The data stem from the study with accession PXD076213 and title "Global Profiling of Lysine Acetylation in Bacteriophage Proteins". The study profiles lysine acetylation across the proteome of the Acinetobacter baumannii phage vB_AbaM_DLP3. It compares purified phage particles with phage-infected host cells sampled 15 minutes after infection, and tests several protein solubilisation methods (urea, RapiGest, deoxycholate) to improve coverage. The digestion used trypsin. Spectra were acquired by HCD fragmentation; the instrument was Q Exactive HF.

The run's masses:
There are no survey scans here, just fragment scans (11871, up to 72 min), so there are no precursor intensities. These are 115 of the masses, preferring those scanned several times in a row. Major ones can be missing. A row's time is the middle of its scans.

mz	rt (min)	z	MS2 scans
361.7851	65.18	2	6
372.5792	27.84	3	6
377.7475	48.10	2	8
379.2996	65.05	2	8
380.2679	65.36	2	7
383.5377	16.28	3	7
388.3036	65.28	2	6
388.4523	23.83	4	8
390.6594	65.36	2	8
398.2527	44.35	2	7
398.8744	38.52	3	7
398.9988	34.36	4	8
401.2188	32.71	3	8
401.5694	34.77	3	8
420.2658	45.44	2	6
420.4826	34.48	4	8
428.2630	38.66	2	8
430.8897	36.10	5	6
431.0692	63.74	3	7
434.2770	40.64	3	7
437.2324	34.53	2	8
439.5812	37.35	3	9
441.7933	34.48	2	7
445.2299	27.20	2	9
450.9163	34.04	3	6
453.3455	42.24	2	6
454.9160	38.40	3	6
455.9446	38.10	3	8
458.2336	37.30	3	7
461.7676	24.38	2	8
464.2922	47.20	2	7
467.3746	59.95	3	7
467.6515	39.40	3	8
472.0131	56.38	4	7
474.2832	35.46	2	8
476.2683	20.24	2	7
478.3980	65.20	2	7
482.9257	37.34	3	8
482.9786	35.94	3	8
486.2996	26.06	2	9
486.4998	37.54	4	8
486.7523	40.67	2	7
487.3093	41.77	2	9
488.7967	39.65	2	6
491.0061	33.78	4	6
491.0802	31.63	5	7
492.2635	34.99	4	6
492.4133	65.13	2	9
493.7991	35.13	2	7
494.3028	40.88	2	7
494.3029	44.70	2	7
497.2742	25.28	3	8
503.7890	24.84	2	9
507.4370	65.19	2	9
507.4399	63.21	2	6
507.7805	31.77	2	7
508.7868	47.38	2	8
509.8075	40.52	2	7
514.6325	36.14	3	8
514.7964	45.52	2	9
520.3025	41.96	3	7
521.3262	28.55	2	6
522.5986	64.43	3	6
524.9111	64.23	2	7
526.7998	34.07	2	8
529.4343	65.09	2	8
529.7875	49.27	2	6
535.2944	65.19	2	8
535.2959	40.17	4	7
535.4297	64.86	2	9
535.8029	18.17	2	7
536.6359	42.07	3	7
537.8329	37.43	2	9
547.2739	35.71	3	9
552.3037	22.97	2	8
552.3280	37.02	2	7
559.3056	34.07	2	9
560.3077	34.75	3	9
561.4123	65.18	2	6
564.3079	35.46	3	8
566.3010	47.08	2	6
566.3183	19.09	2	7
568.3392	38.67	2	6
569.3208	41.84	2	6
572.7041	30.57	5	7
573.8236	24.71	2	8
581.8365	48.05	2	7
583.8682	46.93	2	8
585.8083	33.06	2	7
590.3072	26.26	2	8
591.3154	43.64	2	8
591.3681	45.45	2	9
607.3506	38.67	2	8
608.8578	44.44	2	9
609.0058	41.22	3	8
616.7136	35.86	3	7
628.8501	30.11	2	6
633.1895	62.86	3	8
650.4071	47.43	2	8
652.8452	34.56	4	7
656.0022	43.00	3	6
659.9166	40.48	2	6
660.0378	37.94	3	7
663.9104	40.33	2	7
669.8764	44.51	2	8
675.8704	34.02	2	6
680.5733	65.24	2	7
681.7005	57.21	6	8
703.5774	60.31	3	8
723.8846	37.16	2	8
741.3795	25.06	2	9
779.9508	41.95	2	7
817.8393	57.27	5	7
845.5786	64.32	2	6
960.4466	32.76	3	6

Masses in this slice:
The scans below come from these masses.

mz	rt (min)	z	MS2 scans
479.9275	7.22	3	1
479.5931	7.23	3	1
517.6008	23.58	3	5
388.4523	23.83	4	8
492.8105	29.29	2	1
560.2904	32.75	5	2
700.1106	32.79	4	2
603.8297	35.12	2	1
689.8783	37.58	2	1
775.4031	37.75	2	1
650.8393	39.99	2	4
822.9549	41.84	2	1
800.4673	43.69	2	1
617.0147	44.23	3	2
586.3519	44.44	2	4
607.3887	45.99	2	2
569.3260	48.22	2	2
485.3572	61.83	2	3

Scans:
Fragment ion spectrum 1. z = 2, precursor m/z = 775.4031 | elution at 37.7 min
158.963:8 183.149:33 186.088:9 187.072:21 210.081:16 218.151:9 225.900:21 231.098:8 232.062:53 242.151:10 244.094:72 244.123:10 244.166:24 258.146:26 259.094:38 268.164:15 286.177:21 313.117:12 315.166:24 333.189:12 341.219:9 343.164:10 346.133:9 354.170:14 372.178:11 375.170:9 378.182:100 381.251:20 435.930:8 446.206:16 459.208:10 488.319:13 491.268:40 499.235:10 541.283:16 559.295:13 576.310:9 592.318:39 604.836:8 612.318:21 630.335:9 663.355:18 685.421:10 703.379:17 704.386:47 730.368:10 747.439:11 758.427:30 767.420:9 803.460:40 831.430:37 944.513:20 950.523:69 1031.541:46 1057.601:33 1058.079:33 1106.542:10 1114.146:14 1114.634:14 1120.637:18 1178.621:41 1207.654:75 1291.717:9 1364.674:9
Fragment matches: {"333.189": "y3", "703.379": "y6", "831.430": "y7", "944.513": "y8", "1031.541": "y9", "1178.621": "y10", "1291.717": "y11", "259.094": "b2", "372.178": "b3", "354.170": "b3-H2O", "231.098": "a2"}
Putative peptide: EEIFSLQQEIASR
Confidence: fairly high

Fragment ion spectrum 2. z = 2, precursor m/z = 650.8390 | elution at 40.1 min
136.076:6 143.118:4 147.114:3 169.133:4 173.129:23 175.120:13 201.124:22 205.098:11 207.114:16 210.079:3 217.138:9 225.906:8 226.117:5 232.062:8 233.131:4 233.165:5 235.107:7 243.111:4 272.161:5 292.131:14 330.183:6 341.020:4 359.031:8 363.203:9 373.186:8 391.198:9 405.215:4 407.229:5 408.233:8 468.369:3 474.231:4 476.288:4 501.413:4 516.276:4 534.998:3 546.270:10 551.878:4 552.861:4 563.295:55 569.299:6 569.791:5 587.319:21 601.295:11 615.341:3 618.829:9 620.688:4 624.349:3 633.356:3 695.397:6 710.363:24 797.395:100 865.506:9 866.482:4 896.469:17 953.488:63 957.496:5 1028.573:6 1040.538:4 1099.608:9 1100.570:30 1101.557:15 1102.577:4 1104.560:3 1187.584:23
Fragment matches: {"175.120": "y1", "563.295": "y4", "710.363": "y5", "797.395": "y6", "896.469": "y7", "953.488": "y8", "1100.570": "y9", "1187.584": "y10", "201.124": "b2", "405.215": "b4", "546.270": "y4-NH3", "330.183": "b3-H2O", "173.129": "a2", "205.098": "internal FG", "207.114": "internal SF-CO", "226.117": "internal PQ", "235.107": "internal SF", "292.131": "internal QY", "373.186": "internal FPQ", "391.198": "internal SFGV", "136.076": "Y immonium"}
Putative peptide: ISFGVSFPQYR
Confidence: high

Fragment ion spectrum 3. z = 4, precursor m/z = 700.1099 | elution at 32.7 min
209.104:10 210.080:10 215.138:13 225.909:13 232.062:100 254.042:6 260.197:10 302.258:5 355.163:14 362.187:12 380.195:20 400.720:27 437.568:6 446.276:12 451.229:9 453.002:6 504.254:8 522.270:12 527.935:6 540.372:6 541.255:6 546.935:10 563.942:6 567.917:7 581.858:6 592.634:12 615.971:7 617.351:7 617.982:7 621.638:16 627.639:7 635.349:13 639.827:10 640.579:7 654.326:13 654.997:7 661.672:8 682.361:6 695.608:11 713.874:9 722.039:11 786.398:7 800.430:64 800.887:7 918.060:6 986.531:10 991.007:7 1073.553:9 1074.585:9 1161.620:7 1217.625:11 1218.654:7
Fragment matches: {"260.197": "y2", "446.276": "y3", "800.430": "y6", "400.720": "y6^2", "986.531": "y8", "1073.553": "y9", "1217.625": "y11", "800.887": "y14^2", "380.195": "b3", "451.229": "b4", "522.270": "b5", "635.349": "b6", "362.187": "b10^3", "504.254": "b5-H2O", "617.351": "b6-H2O", "713.874": "b13-NH3^2", "215.138": "a2", "695.608": "precursor-H2O^4", "209.104": "internal HA", "355.163": "internal PQE", "654.326": "internal PQEWL"}
Putative peptide: EIHAALPNTHLVM(ox)HGSSSVPQEWLK
Confidence: high

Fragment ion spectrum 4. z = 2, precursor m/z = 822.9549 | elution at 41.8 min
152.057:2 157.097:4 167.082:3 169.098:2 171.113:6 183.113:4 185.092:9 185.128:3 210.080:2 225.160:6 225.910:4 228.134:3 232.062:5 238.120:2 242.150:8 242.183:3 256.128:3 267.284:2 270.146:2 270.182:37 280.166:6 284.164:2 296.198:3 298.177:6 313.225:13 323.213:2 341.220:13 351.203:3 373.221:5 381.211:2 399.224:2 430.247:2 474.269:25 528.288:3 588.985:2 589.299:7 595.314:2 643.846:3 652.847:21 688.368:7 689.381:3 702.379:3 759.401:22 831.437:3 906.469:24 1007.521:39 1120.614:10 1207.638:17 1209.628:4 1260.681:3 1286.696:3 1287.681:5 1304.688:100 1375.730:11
Fragment matches: {"373.221": "y3", "474.269": "y4", "589.299": "y5", "702.379": "y6", "759.401": "y7", "906.469": "y8", "1007.521": "y9", "1120.614": "y10", "1207.638": "y11", "1304.688": "y12", "652.847": "y12^2", "1375.730": "y13", "688.368": "y13^2", "157.097": "b2", "270.182": "b3", "341.220": "b4", "595.314": "y11-H2O^2", "643.846": "y12-H2O^2", "323.213": "b4-H2O", "313.225": "a4", "167.082": "internal PS-H2O", "169.098": "internal AP", "171.113": "internal GI", "185.092": "internal PS", "185.128": "internal IA", "238.120": "internal APS-H2O", "242.150": "internal GIA", "256.128": "internal APS", "280.166": "internal PSI-H2O", "298.177": "internal PSI", "399.224": "internal PSIT"}
Putative peptide: VGIAPSITFGLDTPTR
Confidence: high

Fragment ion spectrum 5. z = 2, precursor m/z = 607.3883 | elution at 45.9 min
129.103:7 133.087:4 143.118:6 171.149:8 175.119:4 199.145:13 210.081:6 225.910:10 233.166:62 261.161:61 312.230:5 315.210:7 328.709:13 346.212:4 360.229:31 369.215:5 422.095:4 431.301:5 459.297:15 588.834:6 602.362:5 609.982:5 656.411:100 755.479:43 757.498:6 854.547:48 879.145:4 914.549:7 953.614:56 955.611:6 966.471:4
Fragment matches: {"175.119": "y1", "656.411": "y6", "328.709": "y6^2", "755.479": "y7", "854.547": "y8", "953.614": "y9", "261.161": "b2", "360.229": "b3", "459.297": "b4", "233.166": "a2", "431.301": "a4", "171.149": "internal VV-CO", "199.145": "internal VV", "312.230": "internal IVV", "369.215": "internal PSIA"}
Putative peptide: FIVVVPSIAIR
Confidence: high

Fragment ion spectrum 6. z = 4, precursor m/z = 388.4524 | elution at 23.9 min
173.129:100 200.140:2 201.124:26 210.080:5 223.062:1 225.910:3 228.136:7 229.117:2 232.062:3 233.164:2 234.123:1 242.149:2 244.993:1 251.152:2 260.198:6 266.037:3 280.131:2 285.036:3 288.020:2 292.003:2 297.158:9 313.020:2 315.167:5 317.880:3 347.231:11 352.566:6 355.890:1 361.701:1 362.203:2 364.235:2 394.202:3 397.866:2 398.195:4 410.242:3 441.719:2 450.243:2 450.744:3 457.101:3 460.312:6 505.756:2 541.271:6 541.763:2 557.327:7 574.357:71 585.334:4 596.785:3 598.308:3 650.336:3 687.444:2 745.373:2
Fragment matches: {"745.373": "y6", "441.719": "y7^2", "541.271": "y10^2", "229.117": "b2", "505.756": "b10^2", "596.785": "y11-NH3^2", "201.124": "a2"}
Putative peptide: DLLQAGAHFGHQTR
Confidence: fairly high

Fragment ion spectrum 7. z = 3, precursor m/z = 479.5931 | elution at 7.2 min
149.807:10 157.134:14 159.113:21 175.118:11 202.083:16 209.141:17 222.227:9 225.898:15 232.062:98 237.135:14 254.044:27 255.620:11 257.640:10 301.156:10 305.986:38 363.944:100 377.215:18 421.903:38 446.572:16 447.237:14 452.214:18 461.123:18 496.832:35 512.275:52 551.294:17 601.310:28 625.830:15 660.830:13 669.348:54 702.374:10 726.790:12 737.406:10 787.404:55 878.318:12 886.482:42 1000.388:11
Fragment matches: {"175.118": "y1", "377.215": "y3", "257.640": "y4^2", "601.310": "y5", "787.404": "y7", "886.482": "y8", "512.275": "y9^2", "625.830": "y11^2", "669.348": "y12^2", "446.572": "y12^3", "301.156": "b3", "551.294": "b5", "737.406": "b7", "660.830": "y12-NH3^2", "159.113": "a2"}
Putative peptide: VSNLHVSVSHTTR
Confidence: high

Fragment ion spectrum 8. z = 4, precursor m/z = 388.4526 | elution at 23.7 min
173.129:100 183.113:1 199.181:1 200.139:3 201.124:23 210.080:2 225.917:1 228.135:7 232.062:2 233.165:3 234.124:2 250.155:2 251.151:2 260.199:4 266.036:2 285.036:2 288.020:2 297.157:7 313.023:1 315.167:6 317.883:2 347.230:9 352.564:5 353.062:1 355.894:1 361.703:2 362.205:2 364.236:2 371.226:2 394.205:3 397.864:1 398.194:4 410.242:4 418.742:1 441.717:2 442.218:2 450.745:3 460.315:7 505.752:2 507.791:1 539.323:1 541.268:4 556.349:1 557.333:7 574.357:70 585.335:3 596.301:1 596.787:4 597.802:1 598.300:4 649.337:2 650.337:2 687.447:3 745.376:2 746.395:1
The same precursor as scan 6 and at about the same time. Recurring here: scan 6's b10^2, y6, y7^2 and y10^2.
Fragment matches: {"598.300": "y5", "745.376": "y6", "441.717": "y7^2", "541.268": "y10^2", "505.752": "b10^2", "596.787": "y11-NH3^2", "201.124": "a2", "442.218": "y7^2+i"}
Putative peptide: DLLQAGAHFGHQTR
Confidence: fairly high

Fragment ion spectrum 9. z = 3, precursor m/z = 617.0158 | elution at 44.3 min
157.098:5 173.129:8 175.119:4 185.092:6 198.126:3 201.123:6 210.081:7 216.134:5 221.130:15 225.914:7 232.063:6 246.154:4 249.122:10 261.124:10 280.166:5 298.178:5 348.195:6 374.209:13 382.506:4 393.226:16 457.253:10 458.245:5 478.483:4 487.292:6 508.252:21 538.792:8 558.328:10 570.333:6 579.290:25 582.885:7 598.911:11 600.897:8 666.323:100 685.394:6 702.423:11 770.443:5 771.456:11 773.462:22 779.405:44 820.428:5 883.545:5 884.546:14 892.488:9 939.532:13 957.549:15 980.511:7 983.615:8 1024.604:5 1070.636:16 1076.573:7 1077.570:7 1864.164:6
Fragment matches: {"175.119": "y1", "246.154": "y2", "393.226": "y3", "508.252": "y4", "579.290": "y5", "666.323": "y6", "779.405": "y7", "892.488": "y8", "1076.573": "y10", "538.792": "y10^2", "216.134": "b2", "157.098": "b3^2", "702.423": "b6", "773.462": "b7", "957.549": "b9", "1070.636": "b10", "198.126": "b2-H2O", "458.245": "b4-H2O", "685.394": "b6-NH3", "939.532": "b9-H2O", "173.129": "internal SI-CO", "185.092": "internal PS", "201.123": "internal SI", "261.124": "internal PY", "280.166": "internal PSI-H2O", "298.178": "internal PSI", "374.209": "internal PYL", "487.292": "internal PYLI", "558.328": "internal PYLIA", "1077.570": "y10+i"}
Putative peptide: SKPYLIAPSILSADFAR
Confidence: high

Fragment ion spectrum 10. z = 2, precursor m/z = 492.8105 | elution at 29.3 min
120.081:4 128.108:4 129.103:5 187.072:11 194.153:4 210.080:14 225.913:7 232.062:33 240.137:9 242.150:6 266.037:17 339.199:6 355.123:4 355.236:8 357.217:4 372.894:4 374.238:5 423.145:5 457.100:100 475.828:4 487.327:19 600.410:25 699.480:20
Fragment matches: {"374.238": "y3", "487.327": "y4", "600.410": "y5", "699.480": "y6", "187.072": "b2", "129.103": "y1-H2O", "357.217": "y3-NH3", "355.236": "internal LIQ"}
Putative peptide: EGVVLIQVK
Confidence: high

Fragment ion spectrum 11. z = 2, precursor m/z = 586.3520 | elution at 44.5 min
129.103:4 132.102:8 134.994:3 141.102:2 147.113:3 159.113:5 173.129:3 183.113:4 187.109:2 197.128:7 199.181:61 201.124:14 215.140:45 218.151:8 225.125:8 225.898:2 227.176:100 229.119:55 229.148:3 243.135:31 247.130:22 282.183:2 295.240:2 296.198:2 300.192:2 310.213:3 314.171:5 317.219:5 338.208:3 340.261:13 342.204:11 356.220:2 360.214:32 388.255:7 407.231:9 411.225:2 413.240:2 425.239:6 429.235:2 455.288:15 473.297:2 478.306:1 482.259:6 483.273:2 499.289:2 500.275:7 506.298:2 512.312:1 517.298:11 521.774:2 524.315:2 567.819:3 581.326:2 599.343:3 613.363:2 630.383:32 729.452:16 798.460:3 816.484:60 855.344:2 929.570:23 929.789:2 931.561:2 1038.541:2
Fragment matches: {"147.113": "y1", "218.151": "y2", "317.219": "y3", "388.255": "y4", "517.298": "y5", "630.383": "y6", "729.452": "y7", "816.484": "y8", "929.570": "y9", "243.135": "b2", "356.220": "b3", "129.103": "y1-H2O", "201.124": "y2-NH3", "300.192": "y3-NH3", "499.289": "y5-H2O", "500.275": "y5-NH3", "613.363": "y6-NH3", "225.125": "b2-H2O", "338.208": "b3-H2O", "425.239": "b4-H2O", "215.140": "a2", "159.113": "internal SV-CO", "187.109": "internal SV", "199.181": "internal LI-CO", "227.176": "internal LI", "314.171": "internal LEA", "342.204": "internal VLE", "413.240": "internal VLEA", "429.235": "internal SVLE"}
Putative peptide: ELISVLEAVAK
Confidence: high

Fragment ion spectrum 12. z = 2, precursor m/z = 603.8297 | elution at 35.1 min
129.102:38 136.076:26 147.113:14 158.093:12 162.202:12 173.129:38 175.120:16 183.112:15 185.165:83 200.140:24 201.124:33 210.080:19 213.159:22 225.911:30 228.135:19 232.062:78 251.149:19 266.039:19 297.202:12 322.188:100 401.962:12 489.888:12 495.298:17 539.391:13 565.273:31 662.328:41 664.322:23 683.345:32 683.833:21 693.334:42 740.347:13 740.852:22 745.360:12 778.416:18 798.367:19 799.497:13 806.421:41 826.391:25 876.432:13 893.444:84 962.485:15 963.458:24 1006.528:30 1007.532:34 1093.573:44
Fragment matches: {"175.120": "y1", "322.188": "y2", "565.273": "y4", "693.334": "y5", "806.421": "y6", "893.444": "y7", "1006.528": "y8", "1093.573": "y9", "201.124": "b2", "158.093": "y1-NH3", "876.432": "y7-NH3", "183.112": "b2-H2O", "173.129": "a2", "1007.532": "y8+i"}
Putative peptide: ISLSLQQDFR
Confidence: high

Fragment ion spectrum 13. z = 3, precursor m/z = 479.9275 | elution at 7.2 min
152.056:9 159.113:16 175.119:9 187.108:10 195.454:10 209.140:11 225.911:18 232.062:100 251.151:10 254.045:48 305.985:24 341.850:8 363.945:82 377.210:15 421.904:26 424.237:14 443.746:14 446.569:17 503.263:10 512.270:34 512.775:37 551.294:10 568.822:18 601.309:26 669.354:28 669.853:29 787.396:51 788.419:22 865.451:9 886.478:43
Fragment matches: {"175.119": "y1", "377.210": "y3", "601.309": "y5", "787.396": "y7", "886.478": "y8", "443.746": "y8^2", "512.270": "y9^2", "568.822": "y10^2", "669.354": "y12^2", "446.569": "y12^3", "187.108": "b2", "551.294": "b5", "503.263": "y9-H2O^2", "159.113": "a2", "512.775": "y9^2+i", "669.853": "y12^2+i"}
Putative peptide: VSNLHVSVSHTTR picked at isotope +1
Confidence: high

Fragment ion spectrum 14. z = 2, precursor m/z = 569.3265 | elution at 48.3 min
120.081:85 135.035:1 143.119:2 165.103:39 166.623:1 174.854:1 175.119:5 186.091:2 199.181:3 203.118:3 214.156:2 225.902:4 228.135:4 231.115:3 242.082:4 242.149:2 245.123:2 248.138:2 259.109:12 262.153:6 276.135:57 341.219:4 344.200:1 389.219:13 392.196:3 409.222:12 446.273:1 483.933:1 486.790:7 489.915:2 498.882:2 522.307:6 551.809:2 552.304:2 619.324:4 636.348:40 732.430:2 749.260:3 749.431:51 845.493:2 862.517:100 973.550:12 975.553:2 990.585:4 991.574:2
Fragment matches: {"175.119": "y1", "262.153": "y2", "409.222": "y3", "522.307": "y4", "636.348": "y5", "749.431": "y6", "862.517": "y7", "990.585": "y8", "276.135": "b2", "389.219": "b3", "245.123": "y2-NH3", "392.196": "y3-NH3", "619.324": "y5-NH3", "845.493": "y7-NH3", "973.550": "y8-NH3", "486.790": "y8-H2O^2", "259.109": "b2-NH3", "248.138": "a2", "214.156": "internal QL-CO", "228.135": "internal IN", "242.149": "internal QL", "341.219": "internal LIN", "120.081": "F immonium"}
Putative peptide: FQLINIFSR
Confidence: high

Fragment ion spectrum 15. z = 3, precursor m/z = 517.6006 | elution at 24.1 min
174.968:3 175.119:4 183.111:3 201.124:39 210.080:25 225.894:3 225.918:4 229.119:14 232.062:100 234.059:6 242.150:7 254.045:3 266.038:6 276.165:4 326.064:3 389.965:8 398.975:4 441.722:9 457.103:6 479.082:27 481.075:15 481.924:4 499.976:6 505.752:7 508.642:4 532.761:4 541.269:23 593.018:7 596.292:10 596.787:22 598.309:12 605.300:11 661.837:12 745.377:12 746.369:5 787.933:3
The same neutral mass as scan 6, in a different charge state and at about the same time. The peaks in common include that scan's b2, b10^2, y6, y7^2 and y10^2.
Fragment matches: {"175.119": "y1", "276.165": "y2", "745.377": "y6", "441.722": "y7^2", "541.269": "y10^2", "605.300": "y11^2", "661.837": "y12^2", "229.119": "b2", "505.752": "b10^2", "532.761": "y10-NH3^2", "596.292": "y11-H2O^2", "596.787": "y11-NH3^2", "201.124": "a2", "242.150": "internal LQ"}
Putative peptide: DLLQAGAHFGHQTR
Confidence: high

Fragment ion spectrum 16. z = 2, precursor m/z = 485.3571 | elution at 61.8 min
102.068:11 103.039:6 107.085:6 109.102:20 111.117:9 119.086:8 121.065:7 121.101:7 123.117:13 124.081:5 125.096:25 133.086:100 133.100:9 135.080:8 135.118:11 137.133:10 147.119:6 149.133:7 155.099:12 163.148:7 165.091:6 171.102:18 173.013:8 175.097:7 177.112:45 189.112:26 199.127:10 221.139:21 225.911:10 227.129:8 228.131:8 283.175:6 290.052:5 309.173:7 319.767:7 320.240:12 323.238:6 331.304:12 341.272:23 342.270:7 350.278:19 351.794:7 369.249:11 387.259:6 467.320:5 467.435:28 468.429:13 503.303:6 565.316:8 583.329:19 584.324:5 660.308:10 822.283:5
Fragment matches: nothing assigned
Putative peptide: not identified

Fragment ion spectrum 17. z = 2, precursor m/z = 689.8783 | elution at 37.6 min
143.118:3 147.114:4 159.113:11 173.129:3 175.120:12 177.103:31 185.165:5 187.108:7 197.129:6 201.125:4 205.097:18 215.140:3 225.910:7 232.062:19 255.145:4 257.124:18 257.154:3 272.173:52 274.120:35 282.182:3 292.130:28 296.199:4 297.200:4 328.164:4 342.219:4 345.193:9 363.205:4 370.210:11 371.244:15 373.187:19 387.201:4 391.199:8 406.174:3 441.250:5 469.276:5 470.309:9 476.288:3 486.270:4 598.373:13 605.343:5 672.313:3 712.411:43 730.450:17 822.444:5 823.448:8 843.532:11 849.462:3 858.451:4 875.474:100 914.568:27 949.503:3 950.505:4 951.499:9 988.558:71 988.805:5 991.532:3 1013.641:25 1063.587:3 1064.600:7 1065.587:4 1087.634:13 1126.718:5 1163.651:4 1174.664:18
Fragment matches: nothing assigned
Putative peptide: none found

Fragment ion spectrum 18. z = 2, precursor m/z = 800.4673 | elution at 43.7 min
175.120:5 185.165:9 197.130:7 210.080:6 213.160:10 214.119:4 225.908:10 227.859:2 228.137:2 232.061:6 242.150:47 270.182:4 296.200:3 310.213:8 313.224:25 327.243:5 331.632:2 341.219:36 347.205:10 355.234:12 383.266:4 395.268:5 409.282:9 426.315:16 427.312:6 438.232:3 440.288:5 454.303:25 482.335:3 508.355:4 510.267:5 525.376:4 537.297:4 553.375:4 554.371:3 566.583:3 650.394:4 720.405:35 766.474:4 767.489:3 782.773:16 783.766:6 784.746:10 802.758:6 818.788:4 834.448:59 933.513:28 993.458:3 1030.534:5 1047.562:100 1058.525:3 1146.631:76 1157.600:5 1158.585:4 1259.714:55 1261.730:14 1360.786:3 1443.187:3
Fragment matches: {"175.120": "y1", "347.205": "y3", "510.267": "y4", "720.405": "y6", "834.448": "y7", "933.513": "y8", "1047.562": "y9", "1146.631": "y10", "1259.714": "y11", "242.150": "b3", "341.219": "b4", "454.303": "b5", "553.375": "b6", "1030.534": "y9-NH3", "650.394": "b7-NH3", "313.224": "a4", "525.376": "a6", "185.165": "internal LV-CO", "213.160": "internal LV", "214.119": "internal VN", "270.182": "internal GLV", "383.266": "internal GLVL"}
Putative peptide: AGLVLVNVNPLYTAR
Confidence: high

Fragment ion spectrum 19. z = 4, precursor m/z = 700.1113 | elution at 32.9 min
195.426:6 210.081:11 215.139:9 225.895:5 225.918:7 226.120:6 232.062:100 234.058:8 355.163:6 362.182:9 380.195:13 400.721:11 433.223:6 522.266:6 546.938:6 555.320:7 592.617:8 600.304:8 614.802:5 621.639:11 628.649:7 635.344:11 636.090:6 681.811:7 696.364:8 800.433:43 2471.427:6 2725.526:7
Same precursor as scan 3 and at about the same time. The peaks in common include scan 3's b3, b5, y6 and y6^2.
Fragment matches: {"800.433": "y6", "400.721": "y6^2", "380.195": "b3", "226.120": "b4^2", "522.266": "b5", "600.304": "y11-H2O^2", "362.182": "b3-H2O", "433.223": "b4-H2O", "215.139": "a2", "355.163": "internal PQE"}
Putative peptide: EIHAALPNTHLVM(ox)HGSSSVPQEWLK
Confidence: low

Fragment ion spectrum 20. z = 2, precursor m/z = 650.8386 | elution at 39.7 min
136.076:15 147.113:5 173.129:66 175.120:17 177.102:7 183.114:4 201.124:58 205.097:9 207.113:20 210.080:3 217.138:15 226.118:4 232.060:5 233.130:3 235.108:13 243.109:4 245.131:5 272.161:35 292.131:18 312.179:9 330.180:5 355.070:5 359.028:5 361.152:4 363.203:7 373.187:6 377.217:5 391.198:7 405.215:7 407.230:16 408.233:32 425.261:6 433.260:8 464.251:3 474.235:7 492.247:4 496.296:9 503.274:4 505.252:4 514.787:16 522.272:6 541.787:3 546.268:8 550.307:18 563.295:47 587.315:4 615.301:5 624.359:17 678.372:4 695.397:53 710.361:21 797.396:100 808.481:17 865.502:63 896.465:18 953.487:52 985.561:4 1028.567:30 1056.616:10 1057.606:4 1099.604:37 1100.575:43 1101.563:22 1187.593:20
The same precursor as scan 2 and at about the same time. Shared peaks include that scan's b4, y1, y4, y5, y6, y7, y8 and y10.
Fragment matches: {"175.120": "y1", "563.295": "y4", "710.361": "y5", "797.396": "y6", "896.465": "y7", "953.487": "y8", "1187.593": "y10", "201.124": "b2", "405.215": "b4", "546.268": "y4-NH3", "183.114": "b2-H2O", "330.180": "b3-H2O", "173.129": "a2", "377.217": "a4", "177.102": "internal FG-CO", "205.097": "internal FG", "207.113": "internal SF-CO", "226.118": "internal PQ", "235.108": "internal SF", "245.131": "internal FP", "292.131": "internal QY", "373.187": "internal FPQ", "391.198": "internal SFGV", "136.076": "Y immonium"}
Putative peptide: ISFGVSFPQYR
Confidence: high

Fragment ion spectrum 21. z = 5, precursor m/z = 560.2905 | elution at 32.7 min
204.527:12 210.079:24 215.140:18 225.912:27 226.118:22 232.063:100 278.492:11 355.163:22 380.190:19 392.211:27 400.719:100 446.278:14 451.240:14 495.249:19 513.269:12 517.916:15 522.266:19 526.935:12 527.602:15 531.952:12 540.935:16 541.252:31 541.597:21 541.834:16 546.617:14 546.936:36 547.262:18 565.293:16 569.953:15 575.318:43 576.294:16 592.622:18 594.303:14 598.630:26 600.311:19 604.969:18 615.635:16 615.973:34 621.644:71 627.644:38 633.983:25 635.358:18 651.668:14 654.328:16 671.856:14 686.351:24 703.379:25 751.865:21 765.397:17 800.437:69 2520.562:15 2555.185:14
Same neutral mass as scan 3, in a different charge state and at about the same time. Shared peaks include scan 3's b3, b5, b6, y3, y6 and y6^2.
Fragment matches: {"446.278": "y3", "575.318": "y4", "703.379": "y5", "800.437": "y6", "400.719": "y6^2", "380.190": "b3", "226.118": "b4^2", "522.266": "b5", "635.358": "b6", "527.602": "b14^3", "546.617": "b15^3", "686.351": "y5-NH3", "392.211": "y6-NH3^2", "600.311": "y11-H2O^2", "215.140": "a2", "355.163": "internal PQE", "654.328": "internal PQEWL"}
Putative peptide: EIHAALPNTHLVM(ox)HGSSSVPQEWLK
Confidence: fairly high

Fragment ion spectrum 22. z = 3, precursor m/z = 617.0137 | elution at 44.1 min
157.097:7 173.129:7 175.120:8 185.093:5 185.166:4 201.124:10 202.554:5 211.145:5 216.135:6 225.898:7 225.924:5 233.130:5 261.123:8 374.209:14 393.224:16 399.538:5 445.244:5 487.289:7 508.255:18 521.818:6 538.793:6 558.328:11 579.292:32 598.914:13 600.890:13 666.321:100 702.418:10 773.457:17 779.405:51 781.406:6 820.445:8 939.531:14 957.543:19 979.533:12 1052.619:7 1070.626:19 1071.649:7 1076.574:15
Same precursor as scan 9 and at about the same time. Recurring here: scan 9's y1, y3, y4, y5, y6, y7, y10 and y10^2.
Fragment matches: {"175.120": "y1", "393.224": "y3", "508.255": "y4", "579.292": "y5", "666.321": "y6", "779.405": "y7", "979.533": "y9", "1076.574": "y10", "538.793": "y10^2", "216.135": "b2", "157.097": "b3^2", "702.418": "b6", "773.457": "b7", "957.543": "b9", "1070.626": "b10", "939.531": "b9-H2O", "1052.619": "b10-H2O", "173.129": "internal SI-CO", "185.093": "internal PS", "201.124": "internal SI", "233.130": "internal PY-CO", "261.123": "internal PY", "374.209": "internal PYL", "487.289": "internal PYLI", "558.328": "internal PYLIA"}
Putative peptide: SKPYLIAPSILSADFAR
Confidence: high

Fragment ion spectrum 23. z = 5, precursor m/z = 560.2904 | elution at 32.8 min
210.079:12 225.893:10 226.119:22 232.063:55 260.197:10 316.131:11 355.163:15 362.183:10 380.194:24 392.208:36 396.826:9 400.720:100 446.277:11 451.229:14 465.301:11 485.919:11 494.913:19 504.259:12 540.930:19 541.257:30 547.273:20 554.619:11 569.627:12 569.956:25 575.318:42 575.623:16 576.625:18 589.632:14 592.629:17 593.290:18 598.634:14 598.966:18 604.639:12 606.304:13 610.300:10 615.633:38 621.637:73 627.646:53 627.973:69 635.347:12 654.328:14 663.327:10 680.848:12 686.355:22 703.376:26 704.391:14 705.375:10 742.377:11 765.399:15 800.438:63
The same precursor as scan 21 and at about the same time. The peaks in common include that scan's b3, b4^2, b6, y3, y4, y5, y6 and y6^2.
Fragment matches: {"260.197": "y2", "446.277": "y3", "575.318": "y4", "703.376": "y5", "800.438": "y6", "400.720": "y6^2", "380.194": "b3", "451.229": "b4", "226.119": "b4^2", "635.347": "b6", "362.183": "b10^3", "575.623": "b16^3", "604.639": "b17^3", "686.355": "y5-NH3", "392.208": "y6-NH3^2", "504.259": "b5-H2O", "355.163": "internal PQE", "654.328": "internal PQEWL"}
Putative peptide: EIHAALPNTHLVM(ox)HGSSSVPQEWLK
Confidence: fairly high

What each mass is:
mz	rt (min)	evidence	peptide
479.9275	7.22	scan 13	VSNLHVSVSHTTR picked at isotope +1
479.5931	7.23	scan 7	VSNLHVSVSHTTR
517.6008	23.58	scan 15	DLLQAGAHFGHQTR
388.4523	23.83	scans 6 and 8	DLLQAGAHFGHQTR
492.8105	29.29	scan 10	EGVVLIQVK
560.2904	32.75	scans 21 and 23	EIHAALPNTHLVM(ox)HGSSSVPQEWLK
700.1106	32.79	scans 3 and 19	EIHAALPNTHLVM(ox)HGSSSVPQEWLK
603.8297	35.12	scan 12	ISLSLQQDFR
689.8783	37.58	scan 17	unassigned
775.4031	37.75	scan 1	EEIFSLQQEIASR
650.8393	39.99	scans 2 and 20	ISFGVSFPQYR
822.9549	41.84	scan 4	VGIAPSITFGLDTPTR
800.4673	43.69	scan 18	AGLVLVNVNPLYTAR
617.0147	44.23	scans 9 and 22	SKPYLIAPSILSADFAR
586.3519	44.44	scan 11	ELISVLEAVAK
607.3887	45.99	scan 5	FIVVVPSIAIR
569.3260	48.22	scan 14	FQLINIFSR
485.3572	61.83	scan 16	unassigned